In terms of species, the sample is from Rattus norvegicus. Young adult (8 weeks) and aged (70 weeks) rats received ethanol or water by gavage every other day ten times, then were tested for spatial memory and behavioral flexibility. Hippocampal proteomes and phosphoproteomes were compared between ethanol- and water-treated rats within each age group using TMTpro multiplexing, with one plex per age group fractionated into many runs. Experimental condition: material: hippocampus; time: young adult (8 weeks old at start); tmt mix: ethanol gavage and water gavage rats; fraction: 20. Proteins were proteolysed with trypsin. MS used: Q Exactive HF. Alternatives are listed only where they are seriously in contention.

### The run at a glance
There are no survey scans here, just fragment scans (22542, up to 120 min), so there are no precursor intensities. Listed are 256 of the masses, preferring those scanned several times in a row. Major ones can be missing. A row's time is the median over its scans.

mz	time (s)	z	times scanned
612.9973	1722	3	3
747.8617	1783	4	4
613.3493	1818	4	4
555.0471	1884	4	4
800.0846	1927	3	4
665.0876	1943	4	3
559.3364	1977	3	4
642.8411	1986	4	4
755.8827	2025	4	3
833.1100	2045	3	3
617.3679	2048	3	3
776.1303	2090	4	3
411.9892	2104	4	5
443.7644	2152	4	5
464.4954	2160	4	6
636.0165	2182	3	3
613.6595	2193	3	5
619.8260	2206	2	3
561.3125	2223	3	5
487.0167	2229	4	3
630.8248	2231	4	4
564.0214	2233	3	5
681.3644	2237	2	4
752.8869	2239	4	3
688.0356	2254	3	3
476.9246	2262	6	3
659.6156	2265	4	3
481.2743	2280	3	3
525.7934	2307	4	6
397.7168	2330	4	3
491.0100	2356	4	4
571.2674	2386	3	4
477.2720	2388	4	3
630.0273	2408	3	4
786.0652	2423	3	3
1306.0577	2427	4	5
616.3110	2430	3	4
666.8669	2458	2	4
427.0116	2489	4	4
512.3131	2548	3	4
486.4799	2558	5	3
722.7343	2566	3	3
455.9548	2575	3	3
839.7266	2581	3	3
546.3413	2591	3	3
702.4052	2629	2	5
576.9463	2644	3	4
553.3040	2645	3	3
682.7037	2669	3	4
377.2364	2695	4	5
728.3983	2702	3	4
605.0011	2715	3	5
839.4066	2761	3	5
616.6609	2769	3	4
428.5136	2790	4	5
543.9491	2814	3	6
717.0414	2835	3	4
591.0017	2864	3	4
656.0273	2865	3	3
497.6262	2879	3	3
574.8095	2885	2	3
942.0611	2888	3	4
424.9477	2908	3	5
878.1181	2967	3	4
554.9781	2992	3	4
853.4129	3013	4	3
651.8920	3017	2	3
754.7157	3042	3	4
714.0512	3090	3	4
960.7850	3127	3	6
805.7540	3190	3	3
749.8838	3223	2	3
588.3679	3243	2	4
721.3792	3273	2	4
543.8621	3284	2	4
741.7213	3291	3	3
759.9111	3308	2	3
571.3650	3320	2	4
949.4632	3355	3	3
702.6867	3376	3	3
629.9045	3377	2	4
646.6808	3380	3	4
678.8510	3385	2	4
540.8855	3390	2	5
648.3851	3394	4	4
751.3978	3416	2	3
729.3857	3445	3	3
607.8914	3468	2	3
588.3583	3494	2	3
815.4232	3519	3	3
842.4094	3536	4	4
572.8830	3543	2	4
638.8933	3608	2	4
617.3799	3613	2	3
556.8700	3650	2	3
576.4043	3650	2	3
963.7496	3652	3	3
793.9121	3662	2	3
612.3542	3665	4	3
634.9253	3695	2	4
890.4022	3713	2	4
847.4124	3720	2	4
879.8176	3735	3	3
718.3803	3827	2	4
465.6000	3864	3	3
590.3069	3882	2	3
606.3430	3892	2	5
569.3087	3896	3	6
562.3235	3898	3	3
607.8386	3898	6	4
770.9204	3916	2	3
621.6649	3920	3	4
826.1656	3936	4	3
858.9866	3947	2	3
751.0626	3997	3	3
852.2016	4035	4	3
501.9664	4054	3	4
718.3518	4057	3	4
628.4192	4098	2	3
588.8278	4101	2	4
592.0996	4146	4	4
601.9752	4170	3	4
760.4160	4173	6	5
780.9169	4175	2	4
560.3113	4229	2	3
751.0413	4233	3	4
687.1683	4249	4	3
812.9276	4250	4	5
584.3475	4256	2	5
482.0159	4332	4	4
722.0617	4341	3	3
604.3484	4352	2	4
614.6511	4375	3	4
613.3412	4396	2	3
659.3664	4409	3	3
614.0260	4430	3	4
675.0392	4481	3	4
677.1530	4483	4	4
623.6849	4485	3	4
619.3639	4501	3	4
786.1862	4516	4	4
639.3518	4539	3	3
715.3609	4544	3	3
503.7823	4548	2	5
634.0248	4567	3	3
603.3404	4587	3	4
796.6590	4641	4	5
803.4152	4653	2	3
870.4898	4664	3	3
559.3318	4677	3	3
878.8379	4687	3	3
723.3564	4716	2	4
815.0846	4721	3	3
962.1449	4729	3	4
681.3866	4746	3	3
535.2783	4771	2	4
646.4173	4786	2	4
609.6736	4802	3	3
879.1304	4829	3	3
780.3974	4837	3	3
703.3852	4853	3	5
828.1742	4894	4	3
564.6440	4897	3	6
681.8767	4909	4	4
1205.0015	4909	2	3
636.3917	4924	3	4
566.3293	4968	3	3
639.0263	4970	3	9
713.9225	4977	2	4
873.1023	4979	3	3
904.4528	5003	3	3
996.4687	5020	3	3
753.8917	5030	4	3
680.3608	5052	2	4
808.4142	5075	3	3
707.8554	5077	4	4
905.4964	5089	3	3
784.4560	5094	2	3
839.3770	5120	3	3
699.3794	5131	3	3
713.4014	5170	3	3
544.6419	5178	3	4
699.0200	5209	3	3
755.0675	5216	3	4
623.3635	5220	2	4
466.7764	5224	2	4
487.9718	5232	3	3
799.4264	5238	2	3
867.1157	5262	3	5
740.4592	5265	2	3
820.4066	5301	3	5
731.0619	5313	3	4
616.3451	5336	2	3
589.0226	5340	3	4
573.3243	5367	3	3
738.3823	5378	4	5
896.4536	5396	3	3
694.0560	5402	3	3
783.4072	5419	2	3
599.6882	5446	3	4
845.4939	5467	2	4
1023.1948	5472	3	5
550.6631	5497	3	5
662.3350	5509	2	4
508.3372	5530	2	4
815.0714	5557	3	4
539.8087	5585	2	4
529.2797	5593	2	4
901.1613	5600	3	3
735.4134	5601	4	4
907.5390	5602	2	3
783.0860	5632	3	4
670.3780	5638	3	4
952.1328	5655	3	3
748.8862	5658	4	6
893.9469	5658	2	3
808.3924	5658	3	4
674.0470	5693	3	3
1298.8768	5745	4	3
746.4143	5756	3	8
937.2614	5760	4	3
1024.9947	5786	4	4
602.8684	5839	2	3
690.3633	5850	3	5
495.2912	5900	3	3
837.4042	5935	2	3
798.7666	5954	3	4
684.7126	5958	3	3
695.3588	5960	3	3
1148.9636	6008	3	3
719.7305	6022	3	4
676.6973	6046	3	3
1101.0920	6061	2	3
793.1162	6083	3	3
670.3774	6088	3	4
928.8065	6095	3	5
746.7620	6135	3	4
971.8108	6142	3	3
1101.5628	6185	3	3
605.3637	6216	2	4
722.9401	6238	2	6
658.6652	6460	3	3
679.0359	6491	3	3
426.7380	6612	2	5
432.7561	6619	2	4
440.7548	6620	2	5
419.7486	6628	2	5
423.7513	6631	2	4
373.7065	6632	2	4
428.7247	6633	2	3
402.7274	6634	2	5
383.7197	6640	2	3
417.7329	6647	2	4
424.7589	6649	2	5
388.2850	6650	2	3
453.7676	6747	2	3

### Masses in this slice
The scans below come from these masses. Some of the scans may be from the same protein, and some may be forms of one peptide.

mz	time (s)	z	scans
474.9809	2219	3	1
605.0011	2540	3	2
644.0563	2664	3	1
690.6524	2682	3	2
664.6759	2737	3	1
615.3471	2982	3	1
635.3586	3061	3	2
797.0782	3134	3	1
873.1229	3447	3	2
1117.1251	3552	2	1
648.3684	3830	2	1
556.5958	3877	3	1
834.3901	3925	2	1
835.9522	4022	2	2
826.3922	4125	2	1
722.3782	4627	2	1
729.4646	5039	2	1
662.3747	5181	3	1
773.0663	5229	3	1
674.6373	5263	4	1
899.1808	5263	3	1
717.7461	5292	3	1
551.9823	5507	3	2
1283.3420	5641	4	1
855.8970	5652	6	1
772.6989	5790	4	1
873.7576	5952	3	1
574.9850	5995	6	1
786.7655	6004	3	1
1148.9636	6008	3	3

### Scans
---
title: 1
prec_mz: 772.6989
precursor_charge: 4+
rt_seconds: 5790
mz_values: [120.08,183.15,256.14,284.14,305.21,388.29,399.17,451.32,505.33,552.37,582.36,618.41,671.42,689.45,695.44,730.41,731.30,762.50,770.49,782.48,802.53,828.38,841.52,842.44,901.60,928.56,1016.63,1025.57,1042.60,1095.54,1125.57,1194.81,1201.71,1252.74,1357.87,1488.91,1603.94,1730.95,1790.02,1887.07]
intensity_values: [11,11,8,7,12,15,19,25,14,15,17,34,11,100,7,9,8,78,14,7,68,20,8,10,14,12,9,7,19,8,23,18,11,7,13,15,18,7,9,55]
Peptide call: (+304.21)-SILALVDGQPWDMYK(+304.21)PLTK(+304.21), 99%
Protein: Large ribosomal subunit protein mL39 (Mrpl39, A6JL56)
Peaks accounted for:
mz,ion
256.14,int. PW-CO
284.14,int. PW
305.21,tag ion
399.17,int. PWD
451.32,y1
505.33,b2
552.37,y2
618.41,b3
689.45,b4
762.50,y4
802.53,b5
842.44,int. DMYK(+304.21)
901.60,b6
1016.63,b7
1125.57,int. PWDMYK(+304.21)
1194.81,y5
1201.71,b9
1357.87,y6
1488.91,y7
1603.94,y8
1790.02,y9
1887.07,y10

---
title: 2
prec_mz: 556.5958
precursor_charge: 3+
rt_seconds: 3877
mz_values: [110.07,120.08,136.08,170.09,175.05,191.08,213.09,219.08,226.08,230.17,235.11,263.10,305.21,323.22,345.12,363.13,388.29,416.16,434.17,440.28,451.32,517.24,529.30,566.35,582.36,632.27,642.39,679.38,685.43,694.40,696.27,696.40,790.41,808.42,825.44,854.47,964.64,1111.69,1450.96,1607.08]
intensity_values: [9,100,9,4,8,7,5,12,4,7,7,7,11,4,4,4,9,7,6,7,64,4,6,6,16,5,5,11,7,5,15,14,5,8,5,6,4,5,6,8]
Peptide call: M(+15.99)AGSAFDFENMK(+304.21), 99%
Protein: Rab GDP dissociation inhibitor alpha (Gdi1, P50398)
Peaks accounted for:
mz,ion
120.08,Imm-F
191.08,a2
219.08,b2
235.11,int. FD-CO
263.10,int. FD
305.21,tag ion
345.12,b4-H2O
363.13,b4
416.16,b5-H2O
434.17,b5
451.32,y1
517.24,b6-CH4SO
582.36,y2
632.27,b7-CH4SO
679.38,y3-NH3
696.27,b7
696.40,y3
808.42,y4-NH3
825.44,y4

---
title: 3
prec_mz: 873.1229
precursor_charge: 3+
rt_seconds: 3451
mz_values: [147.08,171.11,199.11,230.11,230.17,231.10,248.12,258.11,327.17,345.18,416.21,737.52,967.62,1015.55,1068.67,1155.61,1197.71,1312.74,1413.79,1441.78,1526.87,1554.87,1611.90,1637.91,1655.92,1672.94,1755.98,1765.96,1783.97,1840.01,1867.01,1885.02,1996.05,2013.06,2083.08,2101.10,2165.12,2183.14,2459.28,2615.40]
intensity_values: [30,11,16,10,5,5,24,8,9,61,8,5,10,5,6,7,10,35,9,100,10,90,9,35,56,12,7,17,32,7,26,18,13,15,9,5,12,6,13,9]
Peptide call: (+304.21)-K(+304.21)MVTEDEITQTESTAPTQ, 99%
Protein: Large ribosomal subunit protein mL39 (Mrpl39, A6JL56)
Peaks accounted for:
mz,ion
147.08,y1
171.11,int. PT-CO
199.11,int. PT
230.11,y2-H2O
231.10,y2-NH3
248.12,y2
327.17,y3-H2O
345.18,y3
416.21,y4
737.52,b1
967.62,b3
1068.67,b4
1197.71,b5
1312.74,b6
1413.79,a7
1441.78,b7
1526.87,a8
1554.87,b8
1637.91,b9-H2O
1655.92,b9
1755.98,a10
1765.96,b10-H2O
1783.97,b10
1867.01,b11-H2O
1885.02,b11
1996.05,b12-H2O
2083.08,b13-H2O
2101.10,b13

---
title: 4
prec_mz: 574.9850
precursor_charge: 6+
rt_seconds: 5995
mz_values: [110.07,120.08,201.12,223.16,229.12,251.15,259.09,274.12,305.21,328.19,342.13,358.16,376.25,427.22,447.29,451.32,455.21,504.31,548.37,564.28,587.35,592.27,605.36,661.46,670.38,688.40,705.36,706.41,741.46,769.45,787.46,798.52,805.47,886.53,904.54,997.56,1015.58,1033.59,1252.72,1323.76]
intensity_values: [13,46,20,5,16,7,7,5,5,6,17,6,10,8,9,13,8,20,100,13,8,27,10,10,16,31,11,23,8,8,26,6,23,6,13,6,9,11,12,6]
Peptide call: (+304.21)-AAGTTVVEVEEIVDIGSFAPEDIHIPK(+304.21), 99%
Protein: Succinyl-CoA:3-ketoacid coenzyme A transferase 1, mitochondrial (Oxct1, B2GV06)
Peaks accounted for:
mz,ion
110.07,Imm-H
120.08,Imm-F
201.12,int. TV
223.16,int. IH-CO
229.12,int. VE
251.15,int. IH
259.09,int. EE
305.21,tag ion
328.19,int. VVE
342.13,int. PED
358.16,int. EVE
376.25,b1
447.29,b2
451.32,y1
455.21,int. PEDI
504.31,b3
548.37,y2
587.35,b4-H2O
592.27,int. PEDIH
605.36,b4
661.46,y3
688.40,b5-H2O
705.36,int. PEDIHI
706.41,b5
787.46,b6-H2O
798.52,y4
805.47,b6
886.53,b7-H2O
904.54,b7
1015.58,b8-H2O
1033.59,b8
1252.72,y8
1323.76,y9

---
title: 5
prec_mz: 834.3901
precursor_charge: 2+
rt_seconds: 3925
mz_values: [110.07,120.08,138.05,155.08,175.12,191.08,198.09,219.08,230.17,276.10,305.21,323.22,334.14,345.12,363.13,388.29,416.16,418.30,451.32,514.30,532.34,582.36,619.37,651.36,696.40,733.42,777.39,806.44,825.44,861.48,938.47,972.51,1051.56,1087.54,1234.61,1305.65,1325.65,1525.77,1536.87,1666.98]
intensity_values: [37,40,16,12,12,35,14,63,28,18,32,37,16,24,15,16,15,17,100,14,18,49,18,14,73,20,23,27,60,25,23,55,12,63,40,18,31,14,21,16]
The same neutral mass as scan 2, in a different charge state. Recurring here: that scan's b2, b4, y1, y2, y3 and y4.
Peptide call: M(+15.99)AGSAFDFENMK(+304.21), 99%
Protein: Rab GDP dissociation inhibitor alpha (Gdi1, P50398)
Peaks accounted for:
mz,ion
120.08,Imm-F
155.08,b2-CH4SO
191.08,a2
219.08,b2
276.10,b3
305.21,tag ion
334.14,int. AFD
345.12,b4-H2O
363.13,b4
416.16,b5-H2O
451.32,y1
582.36,y2
696.40,y3
825.44,y4
972.51,y5
1087.54,y6
1234.61,y7
1305.65,y8

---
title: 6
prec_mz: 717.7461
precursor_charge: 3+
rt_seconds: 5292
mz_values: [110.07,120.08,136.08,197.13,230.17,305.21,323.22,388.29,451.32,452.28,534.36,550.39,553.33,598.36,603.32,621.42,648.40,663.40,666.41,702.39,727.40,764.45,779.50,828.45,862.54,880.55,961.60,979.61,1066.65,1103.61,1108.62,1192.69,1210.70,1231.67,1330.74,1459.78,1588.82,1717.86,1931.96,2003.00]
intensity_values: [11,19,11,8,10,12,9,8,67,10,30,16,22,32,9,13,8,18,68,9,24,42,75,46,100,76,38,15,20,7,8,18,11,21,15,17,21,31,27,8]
Peptide call: (+304.21)-FTLLTVSSGITEM(+15.99)K(+304.21), 99%
Protein: Brefeldin A-inhibited guanine nucleotide-exchange protein 1 (Arfgef1, D4A631)
Peaks accounted for:
mz,ion
120.08,Imm-F
305.21,tag ion
451.32,y1
452.28,b1
534.36,y2-CH4SO
553.33,b2
598.36,y2
648.40,b3-H2O
663.40,y3-CH4SO
666.41,b3
727.40,y3
764.45,y4-CH4SO
779.50,b4
828.45,y4
862.54,b5-H2O
880.55,b5
961.60,b6-H2O
979.61,b6
1066.65,b7
1108.62,y8-CH4SO
1192.69,b9-H2O
1210.70,b9

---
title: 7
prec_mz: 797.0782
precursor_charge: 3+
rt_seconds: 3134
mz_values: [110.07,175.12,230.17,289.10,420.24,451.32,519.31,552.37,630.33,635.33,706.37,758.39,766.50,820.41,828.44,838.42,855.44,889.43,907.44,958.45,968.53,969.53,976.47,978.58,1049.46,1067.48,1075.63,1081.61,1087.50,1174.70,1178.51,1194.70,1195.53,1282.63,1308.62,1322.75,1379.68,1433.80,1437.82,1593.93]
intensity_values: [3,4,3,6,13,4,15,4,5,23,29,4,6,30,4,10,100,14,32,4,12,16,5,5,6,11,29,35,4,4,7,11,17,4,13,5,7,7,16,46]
Peptide call: (+304.21)-TNDANSC(+57.02)QIIIPQNQVNR, 99%
Protein: Rab GDP dissociation inhibitor alpha (Gdi1, P50398) (or a close relative)
Peaks accounted for:
mz,ion
175.12,y1
289.10,int. C(+57.02)Q
630.33,y5
635.33,b3
706.37,b4
758.39,y6
820.41,b5
838.42,y7-NH3
855.44,y7
889.43,b6-H2O
907.44,b6
968.53,y8
1049.46,b7-H2O
1067.48,b7
1081.61,y9
1178.51,b8-NH3
1194.70,y10
1195.53,b8
1308.62,b9
1322.75,y11

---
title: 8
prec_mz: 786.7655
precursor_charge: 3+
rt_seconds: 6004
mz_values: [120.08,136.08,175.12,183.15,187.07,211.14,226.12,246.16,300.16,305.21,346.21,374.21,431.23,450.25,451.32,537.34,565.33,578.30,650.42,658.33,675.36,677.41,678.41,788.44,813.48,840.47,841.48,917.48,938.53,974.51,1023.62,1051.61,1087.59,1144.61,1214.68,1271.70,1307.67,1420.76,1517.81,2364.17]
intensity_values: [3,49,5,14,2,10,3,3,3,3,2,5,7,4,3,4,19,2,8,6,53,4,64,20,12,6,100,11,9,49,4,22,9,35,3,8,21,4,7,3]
Peptide call: (+304.21)-PYLYPLYGLGELPQGFAR, 99%
Protein: Rab GDP dissociation inhibitor alpha (Gdi1, P50398) (or a close relative)
Peaks accounted for:
mz,ion
120.08,Imm-F
136.08,Imm-Y
175.12,y1
183.15,int. PL-CO
187.07,int. GE
211.14,int. PL
226.12,int. PQ
246.16,y2
300.16,int. LGE
305.21,tag ion
374.21,int. LYP
431.23,int. PLYG
450.25,y4
537.34,a2
565.33,b2
578.30,y5
650.42,a3
658.33,y6-NH3
675.36,y6
678.41,b3
788.44,y7
813.48,a4
841.48,b4
917.48,y8
938.53,b5
974.51,y9
1023.62,a6
1051.61,b6
1087.59,y10
1144.61,y11
1214.68,b7
1271.70,b8
1307.67,y12
1420.76,y13
1517.81,y14

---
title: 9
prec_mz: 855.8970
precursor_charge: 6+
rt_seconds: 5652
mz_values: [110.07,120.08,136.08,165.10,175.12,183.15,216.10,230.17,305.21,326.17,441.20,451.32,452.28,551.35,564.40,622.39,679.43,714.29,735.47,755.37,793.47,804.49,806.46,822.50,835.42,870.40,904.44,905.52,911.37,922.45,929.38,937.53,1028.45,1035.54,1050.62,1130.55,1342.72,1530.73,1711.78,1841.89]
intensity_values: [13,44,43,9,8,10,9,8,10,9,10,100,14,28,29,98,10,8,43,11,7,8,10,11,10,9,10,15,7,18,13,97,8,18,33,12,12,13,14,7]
Peptide call: (+304.21)-FVAISDLYEPIDDGSESQVFC(+57.02)SC(+57.02)SYDATTHFETTC(+57.02)NDIK(+304.21), 90%
Protein: Rab GDP dissociation inhibitor alpha (Gdi1, P50398)
Peaks accounted for:
mz,ion
110.07,Imm-H
120.08,Imm-F
136.08,Imm-Y
216.10,int. SQ
305.21,tag ion
326.17,int. PID
441.20,int. PIDD
451.32,y1
452.28,b1
551.35,b2
564.40,y2
622.39,b3
679.43,y3
735.47,b4
793.47,y4
804.49,b5-H2O
822.50,b5
835.42,y11++
937.53,b6
1050.62,b7
1342.72,b9
1841.89,y13

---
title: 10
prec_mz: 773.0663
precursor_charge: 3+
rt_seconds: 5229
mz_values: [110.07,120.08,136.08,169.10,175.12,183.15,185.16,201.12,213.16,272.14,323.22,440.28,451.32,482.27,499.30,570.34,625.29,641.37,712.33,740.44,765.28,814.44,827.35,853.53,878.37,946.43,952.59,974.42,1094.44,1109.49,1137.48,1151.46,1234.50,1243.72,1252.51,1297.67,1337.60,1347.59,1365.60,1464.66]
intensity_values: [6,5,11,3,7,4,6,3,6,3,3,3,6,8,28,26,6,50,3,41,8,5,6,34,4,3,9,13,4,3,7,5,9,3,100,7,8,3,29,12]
Peptide call: TGSEIHSDFYDIVLVAAPLNR, 99%
Protein: Prenylcysteine oxidase 1 (Pcyox1, Q99ML5)
Peaks accounted for:
mz,ion
110.07,Imm-H
120.08,Imm-F
136.08,Imm-Y
169.10,int. AP
175.12,y1
185.16,int. IV-CO
213.16,int. IV
272.14,y2-NH3
482.27,y4-NH3
499.30,y4
570.34,y5
625.29,b6
641.37,y6
712.33,b7
740.44,y7
827.35,b8
853.53,y8
946.43,a9
952.59,y9
974.42,b9
1109.49,a10
1137.48,b10
1234.50,b11-H2O
1252.51,b11
1337.60,a12
1347.59,b12-H2O
1365.60,b12
1464.66,b13

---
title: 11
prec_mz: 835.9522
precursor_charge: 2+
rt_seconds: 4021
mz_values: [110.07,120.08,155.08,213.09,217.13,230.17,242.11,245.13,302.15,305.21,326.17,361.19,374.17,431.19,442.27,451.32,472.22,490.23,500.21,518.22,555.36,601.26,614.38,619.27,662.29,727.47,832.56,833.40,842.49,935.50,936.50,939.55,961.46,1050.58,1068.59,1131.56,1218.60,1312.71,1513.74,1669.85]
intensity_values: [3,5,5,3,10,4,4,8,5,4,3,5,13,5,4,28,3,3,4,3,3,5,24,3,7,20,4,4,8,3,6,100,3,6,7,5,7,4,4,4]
Peptide call: ITSGPFEPDLYK(+304.21), 99%
Protein: Proliferation-associated protein 2G4 (Pa2g4, Q6AYD3)
Peaks accounted for:
mz,ion
120.08,Imm-F
155.08,int. GP
213.09,int. PD
217.13,int. PF-CO
242.11,int. SGP
245.13,int. PF
302.15,int. GPF
305.21,tag ion
326.17,int. PDL
374.17,int. PFE
431.19,int. GPFE
451.32,y1
614.38,y2
727.47,y3
842.49,y4
939.55,y5
1050.58,y6-H2O
1068.59,y6
1312.71,y8

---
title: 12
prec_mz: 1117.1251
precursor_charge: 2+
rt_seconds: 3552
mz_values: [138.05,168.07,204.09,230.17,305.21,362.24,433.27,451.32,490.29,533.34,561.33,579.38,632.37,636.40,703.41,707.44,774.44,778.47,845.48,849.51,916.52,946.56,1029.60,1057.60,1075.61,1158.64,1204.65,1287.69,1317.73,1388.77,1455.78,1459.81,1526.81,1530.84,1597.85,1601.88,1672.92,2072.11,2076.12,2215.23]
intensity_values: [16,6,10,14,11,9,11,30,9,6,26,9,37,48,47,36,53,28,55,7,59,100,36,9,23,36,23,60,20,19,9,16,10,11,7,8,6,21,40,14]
Peptide call: (+304.21)-GAGAAAAAALEEPAAAGQK(+304.21), 99%
Protein: Diacylglycerol kinase iota (Dgki, F1MAB7)
Peaks accounted for:
mz,ion
305.21,tag ion
362.24,b1
433.27,b2
451.32,y1
490.29,b3
533.34,a4
561.33,b4
579.38,y2
632.37,b5
636.40,y3
703.41,b6
707.44,y4
774.44,b7
778.47,y5
845.48,b8
849.51,y6
916.52,b9
946.56,y7
1029.60,b10
1057.60,y8-H2O
1075.61,y8
1158.64,b11
1204.65,y9
1287.69,b12
1317.73,y10
1388.77,y11
1455.78,b14
1459.81,y12
1526.81,b15
1530.84,y13
1597.85,b16
1601.88,y14
1672.92,y15

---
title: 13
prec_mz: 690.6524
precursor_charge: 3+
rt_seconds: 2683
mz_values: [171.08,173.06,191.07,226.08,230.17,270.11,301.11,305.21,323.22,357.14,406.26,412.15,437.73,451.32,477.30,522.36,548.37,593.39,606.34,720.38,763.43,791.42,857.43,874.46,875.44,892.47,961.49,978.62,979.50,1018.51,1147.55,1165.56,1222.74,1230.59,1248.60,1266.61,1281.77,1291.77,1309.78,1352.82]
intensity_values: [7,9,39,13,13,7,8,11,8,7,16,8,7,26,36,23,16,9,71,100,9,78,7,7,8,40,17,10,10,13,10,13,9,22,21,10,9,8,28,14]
Peptide call: (+304.21)-TAENATSGETLEENGAGD, 99%
Protein: Proliferation-associated protein 2G4 (Pa2g4, Q6AYD3)
Peaks accounted for:
mz,ion
173.06,y2-H2O
191.07,y2
301.11,y4-H2O
305.21,tag ion
406.26,b1
477.30,b2
606.34,b3
720.38,b4
763.43,a5
791.42,b5
874.46,b6-H2O
875.44,b6-NH3
892.47,b6
961.49,b7-H2O
979.50,b7
1018.51,b8-H2O
1147.55,b9-H2O
1165.56,b9
1248.60,b10-H2O
1266.61,b10

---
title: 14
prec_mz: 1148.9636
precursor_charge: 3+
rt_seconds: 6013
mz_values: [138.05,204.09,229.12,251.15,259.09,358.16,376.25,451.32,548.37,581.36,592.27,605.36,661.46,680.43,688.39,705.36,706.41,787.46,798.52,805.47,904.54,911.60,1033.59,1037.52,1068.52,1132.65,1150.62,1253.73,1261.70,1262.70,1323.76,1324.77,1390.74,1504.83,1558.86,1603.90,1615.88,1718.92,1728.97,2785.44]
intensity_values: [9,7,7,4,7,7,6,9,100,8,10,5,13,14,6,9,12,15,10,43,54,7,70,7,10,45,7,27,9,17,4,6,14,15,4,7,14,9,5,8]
Same neutral mass as scan 4, at another charge and at about the same time. The peaks in common include scan 4's b6, b7, b8, y1, y2, y3, y4 and y9.
Peptide call: (+304.21)-AAGTTVVEVEEIVDIGSFAPEDIHIPK(+304.21), 99%
Protein: Succinyl-CoA:3-ketoacid coenzyme A transferase 1, mitochondrial (Oxct1, B2GV06)
Peaks accounted for:
mz,ion
229.12,int. VE
251.15,int. IH
259.09,int. EE
358.16,int. EVE
376.25,b1
451.32,y1
548.37,y2
592.27,int. PEDIH
605.36,b4
661.46,y3
688.39,b5-H2O
705.36,int. PEDIHI
706.41,b5
787.46,b6-H2O
798.52,y4
805.47,b6
904.54,b7
911.60,y5
1033.59,b8
1132.65,b9
1261.70,b10
1323.76,y9
1324.77,y9 isotope
1390.74,b11

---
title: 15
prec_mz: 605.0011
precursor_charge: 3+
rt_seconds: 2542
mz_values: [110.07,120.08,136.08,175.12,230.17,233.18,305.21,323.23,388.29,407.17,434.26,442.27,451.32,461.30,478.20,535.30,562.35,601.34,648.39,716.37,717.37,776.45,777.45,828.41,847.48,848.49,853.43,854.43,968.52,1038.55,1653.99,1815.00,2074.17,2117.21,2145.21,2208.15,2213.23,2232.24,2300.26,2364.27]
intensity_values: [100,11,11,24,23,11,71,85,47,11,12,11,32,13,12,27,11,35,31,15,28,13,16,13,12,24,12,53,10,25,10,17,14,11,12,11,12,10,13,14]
Peptide call: (+304.21)-ETLQALHDQGQLR, 99%
Protein: Carnosine synthase 1 (Carns1, A0ABK0L9C0)
Peaks accounted for:
mz,ion
110.07,Imm-H
175.12,y1
305.21,tag ion
434.26,b1
535.30,b2
601.34,y5
648.39,b3
716.37,y6
776.45,b4
847.48,b5
853.43,y7

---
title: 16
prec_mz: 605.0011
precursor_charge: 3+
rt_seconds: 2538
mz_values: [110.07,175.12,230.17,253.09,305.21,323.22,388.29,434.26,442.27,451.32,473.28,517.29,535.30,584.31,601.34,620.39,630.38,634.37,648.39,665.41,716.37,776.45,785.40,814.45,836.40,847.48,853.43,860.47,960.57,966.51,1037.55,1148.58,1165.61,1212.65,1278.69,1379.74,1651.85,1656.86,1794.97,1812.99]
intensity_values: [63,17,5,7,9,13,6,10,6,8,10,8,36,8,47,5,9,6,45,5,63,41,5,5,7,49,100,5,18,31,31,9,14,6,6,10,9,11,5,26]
Same precursor as scan 15 and at about the same time. Shared peaks include scan 15's b2, b3, b4, b5, y1, y5, y6 and y7.
Peptide call: (+304.21)-ETLQALHDQGQLR, 99%
Protein: Carnosine synthase 1 (Carns1, A0ABK0L9C0)
Peaks accounted for:
mz,ion
110.07,Imm-H
175.12,y1
253.09,int. HD
305.21,tag ion
434.26,b1
473.28,y4
517.29,b2-H2O
535.30,b2
584.31,y5-NH3
601.34,y5
620.39,a3
630.38,b3-H2O
648.39,b3
716.37,y6
776.45,b4
836.40,y7-NH3
847.48,b5
853.43,y7
960.57,b6
966.51,y8
1037.55,y9
1148.58,y10-NH3
1165.61,y10
1212.65,b8
1278.69,y11
1379.74,y12
1812.99,prec

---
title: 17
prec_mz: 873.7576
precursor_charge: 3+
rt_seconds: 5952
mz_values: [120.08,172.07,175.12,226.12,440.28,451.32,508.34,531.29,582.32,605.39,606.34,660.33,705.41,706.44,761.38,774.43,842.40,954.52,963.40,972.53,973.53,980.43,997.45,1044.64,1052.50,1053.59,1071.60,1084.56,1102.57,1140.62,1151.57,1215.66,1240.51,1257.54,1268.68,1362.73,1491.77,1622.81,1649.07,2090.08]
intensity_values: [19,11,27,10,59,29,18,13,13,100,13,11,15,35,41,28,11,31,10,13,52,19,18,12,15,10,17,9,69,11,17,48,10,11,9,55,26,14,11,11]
Peptide call: (+304.21)-NGDENYMEFLEVLTEQLDR, 99%
Protein: Solute carrier family 12 member 5 (Slc12a5, Q63633)
Peaks accounted for:
mz,ion
120.08,Imm-F
175.12,y1
531.29,y4
660.33,y5
761.38,y6
973.53,y8
980.43,b6-NH3
997.45,b6
1084.56,y9-H2O
1102.57,y9
1215.66,y10
1240.51,b8-NH3
1257.54,b8
1362.73,y11
1491.77,y12
1622.81,y13

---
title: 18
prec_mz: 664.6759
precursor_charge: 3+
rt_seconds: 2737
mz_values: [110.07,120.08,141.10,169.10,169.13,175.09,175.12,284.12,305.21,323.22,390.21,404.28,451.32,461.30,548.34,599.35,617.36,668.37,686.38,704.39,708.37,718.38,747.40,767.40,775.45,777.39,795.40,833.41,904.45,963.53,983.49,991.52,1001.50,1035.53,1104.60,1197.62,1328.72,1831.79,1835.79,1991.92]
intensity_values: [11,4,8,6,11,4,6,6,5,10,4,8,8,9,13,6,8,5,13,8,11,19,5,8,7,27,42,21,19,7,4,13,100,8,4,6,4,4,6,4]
Peptide call: (+304.21)-VGSC(+57.02)SPVPADTVQTGGR, 99%
Protein: non-specific serine/threonine protein kinase (Ulk2, A0A8I6ALB0)
Peaks accounted for:
mz,ion
141.10,int. PA-CO
169.10,int. PA
175.12,y1
284.12,int. PAD
305.21,tag ion
390.21,y4
404.28,b1
461.30,b2
548.34,b3
708.37,b4
718.38,y7
767.40,a5
777.39,b5-H2O
795.40,b5
833.41,y8
904.45,y9
963.53,a7
983.49,y10-H2O
991.52,b7
1001.50,y10
1197.62,y12

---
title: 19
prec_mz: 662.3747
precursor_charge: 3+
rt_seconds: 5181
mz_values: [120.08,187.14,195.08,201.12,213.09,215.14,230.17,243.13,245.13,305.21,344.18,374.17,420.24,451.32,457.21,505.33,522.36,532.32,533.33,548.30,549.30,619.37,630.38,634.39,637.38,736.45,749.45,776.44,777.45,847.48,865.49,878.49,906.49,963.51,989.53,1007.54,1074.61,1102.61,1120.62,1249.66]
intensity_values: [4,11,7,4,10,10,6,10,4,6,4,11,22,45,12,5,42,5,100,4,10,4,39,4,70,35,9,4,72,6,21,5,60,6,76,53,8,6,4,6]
Peptide call: (+304.21)-DLPFETLEVDAK(+304.21), 99%
Protein: Large ribosomal subunit protein mL39 (Mrpl39, A6JL56)
Peaks accounted for:
mz,ion
120.08,Imm-F
187.14,int. TL-CO
215.14,int. TL
243.13,int. LE
245.13,int. PF
305.21,tag ion
344.18,int. ETL
374.17,int. PFE
420.24,b1
451.32,y1
505.33,a2
522.36,y2
533.33,b2
619.37,y3-H2O
630.38,b3
637.38,y3
736.45,y4
749.45,a4
777.45,b4
847.48,y5-H2O
865.49,y5
878.49,a5
906.49,b5
989.53,b6-H2O
1007.54,b6
1102.61,b7-H2O
1120.62,b7
1249.66,b8

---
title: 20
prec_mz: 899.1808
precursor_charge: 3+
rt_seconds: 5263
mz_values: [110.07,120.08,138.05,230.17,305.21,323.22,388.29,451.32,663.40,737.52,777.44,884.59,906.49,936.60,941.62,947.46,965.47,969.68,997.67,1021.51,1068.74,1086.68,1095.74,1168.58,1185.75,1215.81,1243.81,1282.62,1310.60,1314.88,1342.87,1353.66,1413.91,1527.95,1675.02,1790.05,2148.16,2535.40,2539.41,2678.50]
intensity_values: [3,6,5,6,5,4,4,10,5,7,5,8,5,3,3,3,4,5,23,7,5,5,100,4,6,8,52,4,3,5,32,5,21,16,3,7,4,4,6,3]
Peptide call: (+304.21)-K(+304.21)FLVFVANFDENDPK(+304.21), 99%
Protein: Rab GDP dissociation inhibitor alpha (Gdi1, P50398)
Peaks accounted for:
mz,ion
120.08,Imm-F
305.21,tag ion
451.32,y1
663.40,y3
737.52,b1
777.44,y4
884.59,b2
906.49,y5
969.68,a3
997.67,b3
1021.51,y6
1168.58,y7
1215.81,a5
1243.81,b5
1282.62,y8
1314.88,a6
1342.87,b6
1353.66,y9
1413.91,b7
1527.95,b8
1675.02,b9
1790.05,b10
2148.16,b13

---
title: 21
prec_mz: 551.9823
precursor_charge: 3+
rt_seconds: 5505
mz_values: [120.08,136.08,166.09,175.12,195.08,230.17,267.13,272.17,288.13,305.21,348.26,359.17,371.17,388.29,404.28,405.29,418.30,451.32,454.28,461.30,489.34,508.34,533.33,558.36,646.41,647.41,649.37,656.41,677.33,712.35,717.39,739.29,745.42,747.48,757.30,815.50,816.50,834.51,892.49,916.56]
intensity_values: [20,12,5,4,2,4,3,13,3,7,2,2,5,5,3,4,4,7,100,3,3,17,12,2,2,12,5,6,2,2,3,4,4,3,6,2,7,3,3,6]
Peptide call: (+304.21)-IAC(+57.02)IFSIQLER, 90%
Protein: Brefeldin A-inhibited guanine nucleotide-exchange protein 1 (Arfgef1, D4A631)
Peaks accounted for:
mz,ion
120.08,Imm-F
175.12,y1
305.21,tag ion
418.30,b1
489.34,b2
649.37,b3
745.42,y6
892.49,y7

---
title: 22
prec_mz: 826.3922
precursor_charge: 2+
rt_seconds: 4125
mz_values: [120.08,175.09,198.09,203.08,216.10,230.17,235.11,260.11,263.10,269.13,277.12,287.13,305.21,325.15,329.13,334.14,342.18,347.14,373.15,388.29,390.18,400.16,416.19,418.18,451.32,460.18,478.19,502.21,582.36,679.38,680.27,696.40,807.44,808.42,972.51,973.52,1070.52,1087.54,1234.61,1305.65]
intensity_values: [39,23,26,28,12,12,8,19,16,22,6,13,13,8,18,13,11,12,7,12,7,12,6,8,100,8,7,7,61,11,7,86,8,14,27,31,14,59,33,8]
Relative to scan 2, this peptide measures about 16.00 Da lighter. Shared peaks include scan 2's y1, y2 and y3. Moved by the same mass: that scan's b2 to 203.08, b4 to 347.14, b5 to 418.18, b7 to 680.27.
Peptide call: MAGSAFDFENMK(+304.21), 99%
Protein: Rab GDP dissociation inhibitor alpha (Gdi1, P50398)
Peaks accounted for:
mz,ion
120.08,Imm-F
175.09,a2
198.09,int. AGS-H2O
203.08,b2
216.10,int. AGS
235.11,int. FD-CO
260.11,b3
263.10,int. FD
277.12,int. FE
287.13,int. AGSA
305.21,tag ion
329.13,b4-H2O
334.14,int. AFD
347.14,b4
390.18,a5
400.16,b5-H2O
418.18,b5
451.32,y1
582.36,y2
679.38,y3-NH3
680.27,b7
696.40,y3
807.44,y4-H2O
808.42,y4-NH3
972.51,y5
973.52,y5 isotope
1070.52,y6-NH3
1087.54,y6
1234.61,y7
1305.65,y8

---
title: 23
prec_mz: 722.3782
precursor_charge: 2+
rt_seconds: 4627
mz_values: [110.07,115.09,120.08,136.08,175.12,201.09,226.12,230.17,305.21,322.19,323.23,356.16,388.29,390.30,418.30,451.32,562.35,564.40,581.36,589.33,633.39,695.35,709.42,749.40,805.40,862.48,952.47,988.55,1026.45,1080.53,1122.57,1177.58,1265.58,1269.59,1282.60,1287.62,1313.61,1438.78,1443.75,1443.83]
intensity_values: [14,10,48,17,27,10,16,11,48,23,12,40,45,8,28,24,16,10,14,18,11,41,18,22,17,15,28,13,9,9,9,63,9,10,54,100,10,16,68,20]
Peptide call: (+304.21)-LSEDLMEFR, 99%
Protein: TNF receptor associated factor 7 (Traf7, A0A8I6AMJ5)
Peaks accounted for:
mz,ion
120.08,Imm-F
175.12,y1
305.21,tag ion
322.19,y2
390.30,a1
418.30,b1
695.35,y5
749.40,b4
862.48,b5
1026.45,y8
1122.57,b7
1443.75,prec

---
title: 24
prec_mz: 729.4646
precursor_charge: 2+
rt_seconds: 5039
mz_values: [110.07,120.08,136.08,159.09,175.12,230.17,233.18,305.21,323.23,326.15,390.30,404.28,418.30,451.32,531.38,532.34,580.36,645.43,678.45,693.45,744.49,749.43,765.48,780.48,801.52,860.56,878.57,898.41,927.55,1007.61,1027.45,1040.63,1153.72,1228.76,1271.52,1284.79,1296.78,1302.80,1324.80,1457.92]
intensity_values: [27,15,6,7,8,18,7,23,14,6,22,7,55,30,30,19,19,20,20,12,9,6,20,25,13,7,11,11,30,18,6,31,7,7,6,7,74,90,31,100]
Peptide call: (+304.21)-IIFSLEK(+304.21), 99%
Protein: Janus kinase and microtubule interacting protein 2 (Jakmip2, A0A0G2JT21)
Peaks accounted for:
mz,ion
120.08,Imm-F
305.21,tag ion
390.30,a1
418.30,b1
451.32,y1
531.38,b2
580.36,y2
678.45,b3
693.45,y3
765.48,b4
780.48,y4
860.56,b5-H2O
878.57,b5
927.55,y5
1007.61,b6
1040.63,y6
1457.92,prec
Apparently also in the isolation window: (+304.21)-VQLVGLDEESSEFIC(+57.02)R/3 at m/z 729.04, with y1 175.12, b2 532.34, b3 645.43, b4 744.49, b5 801.52, y7 898.41, y8 1027.45, y10 1271.52

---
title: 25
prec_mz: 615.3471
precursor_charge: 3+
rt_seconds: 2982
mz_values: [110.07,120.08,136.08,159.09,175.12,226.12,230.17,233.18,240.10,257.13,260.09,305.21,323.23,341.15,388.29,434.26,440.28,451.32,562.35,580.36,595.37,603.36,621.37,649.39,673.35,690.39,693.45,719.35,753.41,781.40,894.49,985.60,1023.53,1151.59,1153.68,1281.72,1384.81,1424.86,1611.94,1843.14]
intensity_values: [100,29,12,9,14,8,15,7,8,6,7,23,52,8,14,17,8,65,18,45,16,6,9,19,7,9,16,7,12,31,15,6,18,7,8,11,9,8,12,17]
Peptide call: IVVHTAC(+57.02)IEQLEK(+304.21), 99%
Protein: Diacylglycerol kinase iota (Dgki, F1MAB7)
Peaks accounted for:
mz,ion
110.07,Imm-H
305.21,tag ion
451.32,y1
562.35,y2-H2O
580.36,y2
603.36,b6-H2O
621.37,b6
693.45,y3
753.41,a7
781.40,b7
894.49,b8
1023.53,b9
1151.59,b10

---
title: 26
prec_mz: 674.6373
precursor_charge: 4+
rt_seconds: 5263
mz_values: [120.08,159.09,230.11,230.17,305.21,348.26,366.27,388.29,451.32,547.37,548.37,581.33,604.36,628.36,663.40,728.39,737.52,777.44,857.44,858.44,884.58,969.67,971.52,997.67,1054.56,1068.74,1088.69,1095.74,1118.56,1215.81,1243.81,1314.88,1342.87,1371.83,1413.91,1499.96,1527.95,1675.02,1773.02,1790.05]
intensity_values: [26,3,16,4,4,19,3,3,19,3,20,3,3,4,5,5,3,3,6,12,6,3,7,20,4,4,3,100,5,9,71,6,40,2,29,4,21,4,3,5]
Same neutral mass as scan 20, at another charge and at about the same time. Shared peaks include that scan's b6, b7, b8, b9, b10, y1, y3 and y4.
Peptide call: (+304.21)-K(+304.21)FLVFVANFDENDPK(+304.21), 99%
Protein: Rab GDP dissociation inhibitor alpha (Gdi1, P50398)
Peaks accounted for:
mz,ion
120.08,Imm-F
305.21,tag ion
451.32,y1
548.37,y2
663.40,y3
737.52,b1
777.44,y4
884.58,b2
969.67,a3
997.67,b3
1215.81,a5
1243.81,b5
1314.88,a6
1342.87,b6
1413.91,b7
1499.96,a8
1527.95,b8
1675.02,b9
1773.02,b10-NH3
1790.05,b10

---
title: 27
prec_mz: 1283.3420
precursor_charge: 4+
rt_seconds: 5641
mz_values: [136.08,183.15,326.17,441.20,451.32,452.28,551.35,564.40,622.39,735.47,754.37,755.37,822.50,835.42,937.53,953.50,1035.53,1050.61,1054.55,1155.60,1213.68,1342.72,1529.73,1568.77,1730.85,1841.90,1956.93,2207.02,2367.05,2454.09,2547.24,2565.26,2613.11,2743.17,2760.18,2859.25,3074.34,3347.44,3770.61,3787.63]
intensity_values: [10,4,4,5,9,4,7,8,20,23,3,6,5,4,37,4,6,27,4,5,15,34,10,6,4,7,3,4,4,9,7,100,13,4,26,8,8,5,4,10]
Same neutral mass as scan 9, at another charge and at about the same time. Recurring here: scan 9's b5, b6, b7, b9, y1, y2, y11++ and y13.
Peptide call: (+304.21)-FVAISDLYEPIDDGSESQVFC(+57.02)SC(+57.02)SYDATTHFETTC(+57.02)NDIK(+304.21), 99%
Protein: Rab GDP dissociation inhibitor alpha (Gdi1, P50398)
Peaks accounted for:
mz,ion
136.08,Imm-Y
326.17,int. PID
441.20,int. PIDD
451.32,y1
452.28,b1
551.35,b2
564.40,y2
622.39,b3
735.47,b4
822.50,b5
835.42,y11++
937.53,b6
953.50,y5
1050.61,b7
1054.55,y6
1155.60,y7
1213.68,b8
1342.72,b9
1568.77,y10
1841.90,y13
1956.93,y14
2207.02,y16
2367.05,y17
2454.09,y18
2743.17,y20-H2O
3770.61,y30-H2O

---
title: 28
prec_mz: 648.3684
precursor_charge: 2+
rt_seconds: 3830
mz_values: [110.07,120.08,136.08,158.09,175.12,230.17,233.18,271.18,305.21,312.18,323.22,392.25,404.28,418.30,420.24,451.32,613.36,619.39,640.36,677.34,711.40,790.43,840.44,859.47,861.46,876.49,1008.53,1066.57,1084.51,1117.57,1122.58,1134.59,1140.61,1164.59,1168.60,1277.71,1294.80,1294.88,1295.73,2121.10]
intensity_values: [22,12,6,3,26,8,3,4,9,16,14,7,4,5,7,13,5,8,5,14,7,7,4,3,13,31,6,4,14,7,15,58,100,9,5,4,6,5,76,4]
Peptide call: (+304.21)-DQEIAFLR, 99%
Protein: TNF receptor associated factor 7 (Traf7, A0A8I6AMJ5)
Peaks accounted for:
mz,ion
120.08,Imm-F
158.09,y1-NH3
175.12,y1
271.18,y2-NH3
305.21,tag ion
392.25,a1
420.24,b1
619.39,y5
677.34,b3
790.43,b4
859.47,y7-NH3
861.46,b5
876.49,y7
1008.53,b6
1295.73,prec

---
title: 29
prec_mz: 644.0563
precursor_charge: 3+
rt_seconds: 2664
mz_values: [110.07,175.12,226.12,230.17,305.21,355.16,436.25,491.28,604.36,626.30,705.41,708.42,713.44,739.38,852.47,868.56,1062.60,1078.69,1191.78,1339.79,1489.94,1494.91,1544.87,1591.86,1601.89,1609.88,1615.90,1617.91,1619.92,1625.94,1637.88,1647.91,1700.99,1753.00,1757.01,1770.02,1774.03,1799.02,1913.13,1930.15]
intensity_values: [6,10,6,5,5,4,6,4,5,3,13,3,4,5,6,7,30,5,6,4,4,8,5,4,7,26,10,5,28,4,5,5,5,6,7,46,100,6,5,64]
Peptide call: (+304.21)-MK(+304.21)PILLQGHER, 99%
Protein: Eukaryotic translation initiation factor 3 subunit I (Eif3i, B0BNA7)
Peaks accounted for:
mz,ion
110.07,Imm-H
175.12,y1
305.21,tag ion
436.25,b1
626.30,y5
739.38,y6
852.47,y7
868.56,b2
1062.60,y9
1078.69,b4
1191.78,b5
1489.94,b8
1494.91,y10
1930.15,prec

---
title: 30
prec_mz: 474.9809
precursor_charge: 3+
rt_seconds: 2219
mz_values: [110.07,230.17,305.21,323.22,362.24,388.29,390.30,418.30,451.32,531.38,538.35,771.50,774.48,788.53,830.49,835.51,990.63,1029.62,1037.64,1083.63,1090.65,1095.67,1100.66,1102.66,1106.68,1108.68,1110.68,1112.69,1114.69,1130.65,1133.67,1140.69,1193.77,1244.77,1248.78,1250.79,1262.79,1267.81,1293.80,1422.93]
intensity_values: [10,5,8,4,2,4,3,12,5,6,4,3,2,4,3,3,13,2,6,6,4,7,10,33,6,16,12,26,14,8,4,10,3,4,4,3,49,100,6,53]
Peptide call: (+304.21)-IITRPSK(+304.21), 90%
Protein: WD repeat-containing protein 18 (Wdr18, Q499N3)
Peaks accounted for:
mz,ion
305.21,tag ion
390.30,a1
418.30,b1
451.32,y1
531.38,b2
538.35,y2
771.50,b4-NH3
774.48,y4-NH3
788.53,b4
1422.93,prec

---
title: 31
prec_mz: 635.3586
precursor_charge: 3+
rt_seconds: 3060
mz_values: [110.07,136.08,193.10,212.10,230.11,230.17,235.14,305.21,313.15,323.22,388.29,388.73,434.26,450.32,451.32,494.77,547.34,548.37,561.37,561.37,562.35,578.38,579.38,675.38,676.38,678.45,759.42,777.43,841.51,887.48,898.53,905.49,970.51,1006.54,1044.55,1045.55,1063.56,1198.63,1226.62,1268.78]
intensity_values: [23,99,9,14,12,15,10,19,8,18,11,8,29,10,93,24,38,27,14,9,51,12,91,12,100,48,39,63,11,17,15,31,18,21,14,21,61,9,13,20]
Peptide call: (+304.21)-ELETQTGYVQK(+304.21), 99%
Protein: Janus kinase and microtubule interacting protein 2 (Jakmip2, A0A0G2JT21)
Peaks accounted for:
mz,ion
136.08,Imm-Y
212.10,int. TQ-H2O
230.11,int. TQ
305.21,tag ion
434.26,b1
451.32,y1
547.34,b2
561.37,y2-H2O
562.35,y2-NH3
579.38,y2
676.38,b3
678.45,y3
759.42,b4-H2O
777.43,b4
841.51,y4
887.48,b5-H2O
898.53,y5
905.49,b5
1006.54,b6
1045.55,b7-H2O
1063.56,b7
1198.63,a8
1226.62,b8

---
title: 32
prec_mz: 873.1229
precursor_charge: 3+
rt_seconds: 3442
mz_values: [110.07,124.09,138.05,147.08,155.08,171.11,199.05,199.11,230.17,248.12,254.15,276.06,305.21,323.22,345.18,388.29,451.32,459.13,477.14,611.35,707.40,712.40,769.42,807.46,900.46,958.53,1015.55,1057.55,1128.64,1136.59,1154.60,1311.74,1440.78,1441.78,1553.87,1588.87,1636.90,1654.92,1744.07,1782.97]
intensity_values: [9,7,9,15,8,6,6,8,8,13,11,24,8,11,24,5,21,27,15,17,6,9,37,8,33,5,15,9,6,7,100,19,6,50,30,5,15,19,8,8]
Same precursor as scan 3 and at about the same time. Shared peaks include that scan's b7, y1, y2 and y3.
Peptide call: (+304.21)-K(+304.21)MVTEDEITQTESTAPTQ, 60% or anything else, 40%
Protein: Large ribosomal subunit protein mL39 (Mrpl39, A6JL56), if the peptide is right
Peaks accounted for:
mz,ion
147.08,y1
248.12,y2
305.21,tag ion
345.18,y3
712.40,b7-H2O++
769.42,b8-NH3++
1441.78,b7

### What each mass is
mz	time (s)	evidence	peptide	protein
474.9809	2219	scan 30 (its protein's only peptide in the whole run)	(+304.21)-IITRPSK(+304.21)	Wdr18 (rests on one peptide)
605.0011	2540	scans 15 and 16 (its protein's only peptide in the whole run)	(+304.21)-ETLQALHDQGQLR	Carns1 (rests on one peptide)
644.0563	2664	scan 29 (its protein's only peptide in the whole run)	(+304.21)-MK(+304.21)PILLQGHER	Eif3i (rests on one peptide)
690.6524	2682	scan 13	(+304.21)-TAENATSGETLEENGAGD	Pa2g4
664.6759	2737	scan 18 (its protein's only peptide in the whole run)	(+304.21)-VGSC(+57.02)SPVPADTVQTGGR	Ulk2 (rests on one peptide)
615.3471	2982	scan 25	IVVHTAC(+57.02)IEQLEK(+304.21)	Dgki
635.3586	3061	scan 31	(+304.21)-ELETQTGYVQK(+304.21)	Jakmip2
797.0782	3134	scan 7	(+304.21)-TNDANSC(+57.02)QIIIPQNQVNR	Gdi1 (or a close relative)
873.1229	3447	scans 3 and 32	(+304.21)-K(+304.21)MVTEDEITQTESTAPTQ	Mrpl39
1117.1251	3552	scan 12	(+304.21)-GAGAAAAAALEEPAAAGQK(+304.21)	Dgki
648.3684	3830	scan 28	(+304.21)-DQEIAFLR	Traf7
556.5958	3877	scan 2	M(+15.99)AGSAFDFENMK(+304.21)	Gdi1
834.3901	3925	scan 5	M(+15.99)AGSAFDFENMK(+304.21)	Gdi1
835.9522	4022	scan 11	ITSGPFEPDLYK(+304.21)	Pa2g4
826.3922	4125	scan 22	MAGSAFDFENMK(+304.21)	Gdi1
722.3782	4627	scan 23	(+304.21)-LSEDLMEFR	Traf7
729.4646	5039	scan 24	(+304.21)-IIFSLEK(+304.21)	Jakmip2
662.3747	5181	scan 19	(+304.21)-DLPFETLEVDAK(+304.21)	Mrpl39
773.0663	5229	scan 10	TGSEIHSDFYDIVLVAAPLNR	Pcyox1
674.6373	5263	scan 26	(+304.21)-K(+304.21)FLVFVANFDENDPK(+304.21)	Gdi1
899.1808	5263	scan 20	(+304.21)-K(+304.21)FLVFVANFDENDPK(+304.21)	Gdi1
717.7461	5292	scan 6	(+304.21)-FTLLTVSSGITEM(+15.99)K(+304.21)	Arfgef1
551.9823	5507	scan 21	(+304.21)-IAC(+57.02)IFSIQLER	Arfgef1
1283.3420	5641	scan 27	(+304.21)-FVAISDLYEPIDDGSESQVFC(+57.02)SC(+57.02)SYDATTHFETTC(+57.02)NDIK(+304.21)	Gdi1
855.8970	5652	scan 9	(+304.21)-FVAISDLYEPIDDGSESQVFC(+57.02)SC(+57.02)SYDATTHFETTC(+57.02)NDIK(+304.21)	Gdi1
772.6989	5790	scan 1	(+304.21)-SILALVDGQPWDMYK(+304.21)PLTK(+304.21)	Mrpl39
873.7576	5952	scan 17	(+304.21)-NGDENYMEFLEVLTEQLDR	Slc12a5
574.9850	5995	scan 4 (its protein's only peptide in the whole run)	(+304.21)-AAGTTVVEVEEIVDIGSFAPEDIHIPK(+304.21)	Oxct1 (rests on one peptide)
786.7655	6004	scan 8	(+304.21)-PYLYPLYGLGELPQGFAR	Gdi1 (or a close relative)
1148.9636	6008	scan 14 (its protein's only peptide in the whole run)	(+304.21)-AAGTTVVEVEEIVDIGSFAPEDIHIPK(+304.21)	Oxct1 (rests on one peptide)

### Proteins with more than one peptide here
- Scans 1, 3 and 19: 3 peptides of Large ribosomal subunit protein mL39 (Mrpl39, A6JL56). These scans cover residues 100-118, 210-221 and 319-336 of its 336 residues. Scan 32 may belong here too.
- Scans 2, 5, 7, 8, 9, 20, 22, 26 and 27: 5 peptides of Rab GDP dissociation inhibitor alpha (Gdi1, P50398). These scans cover residues 142-156, 223-240, 311-328, 380-418 and 424-435 of its 447 residues. 2 of the peptides could also come from a close relative.
- Scans 6 and 21: 2 peptides of Brefeldin A-inhibited guanine nucleotide-exchange protein 1 (Arfgef1, D4A631). These scans cover residues 983-993 and 1003-1016 of its 1846 residues.
- Scans 11 and 13: 2 peptides of Proliferation-associated protein 2G4 (Pa2g4, Q6AYD3). These scans cover residues 333-344 and 377-394 of its 394 residues.
- Scans 12 and 25: 2 peptides of Diacylglycerol kinase iota (Dgki, F1MAB7). These scans cover residues 89-107 and 210-222 of its 1050 residues.
- Scans 23 and 28: 2 peptides of TNF receptor associated factor 7 (Traf7, A0A8I6AMJ5). These scans cover residues 309-316 and 347-355 of its 670 residues.
- Scans 24 and 31: 2 peptides of Janus kinase and microtubule interacting protein 2 (Jakmip2, A0A0G2JT21). These scans cover residues 219-236 of its 857 residues.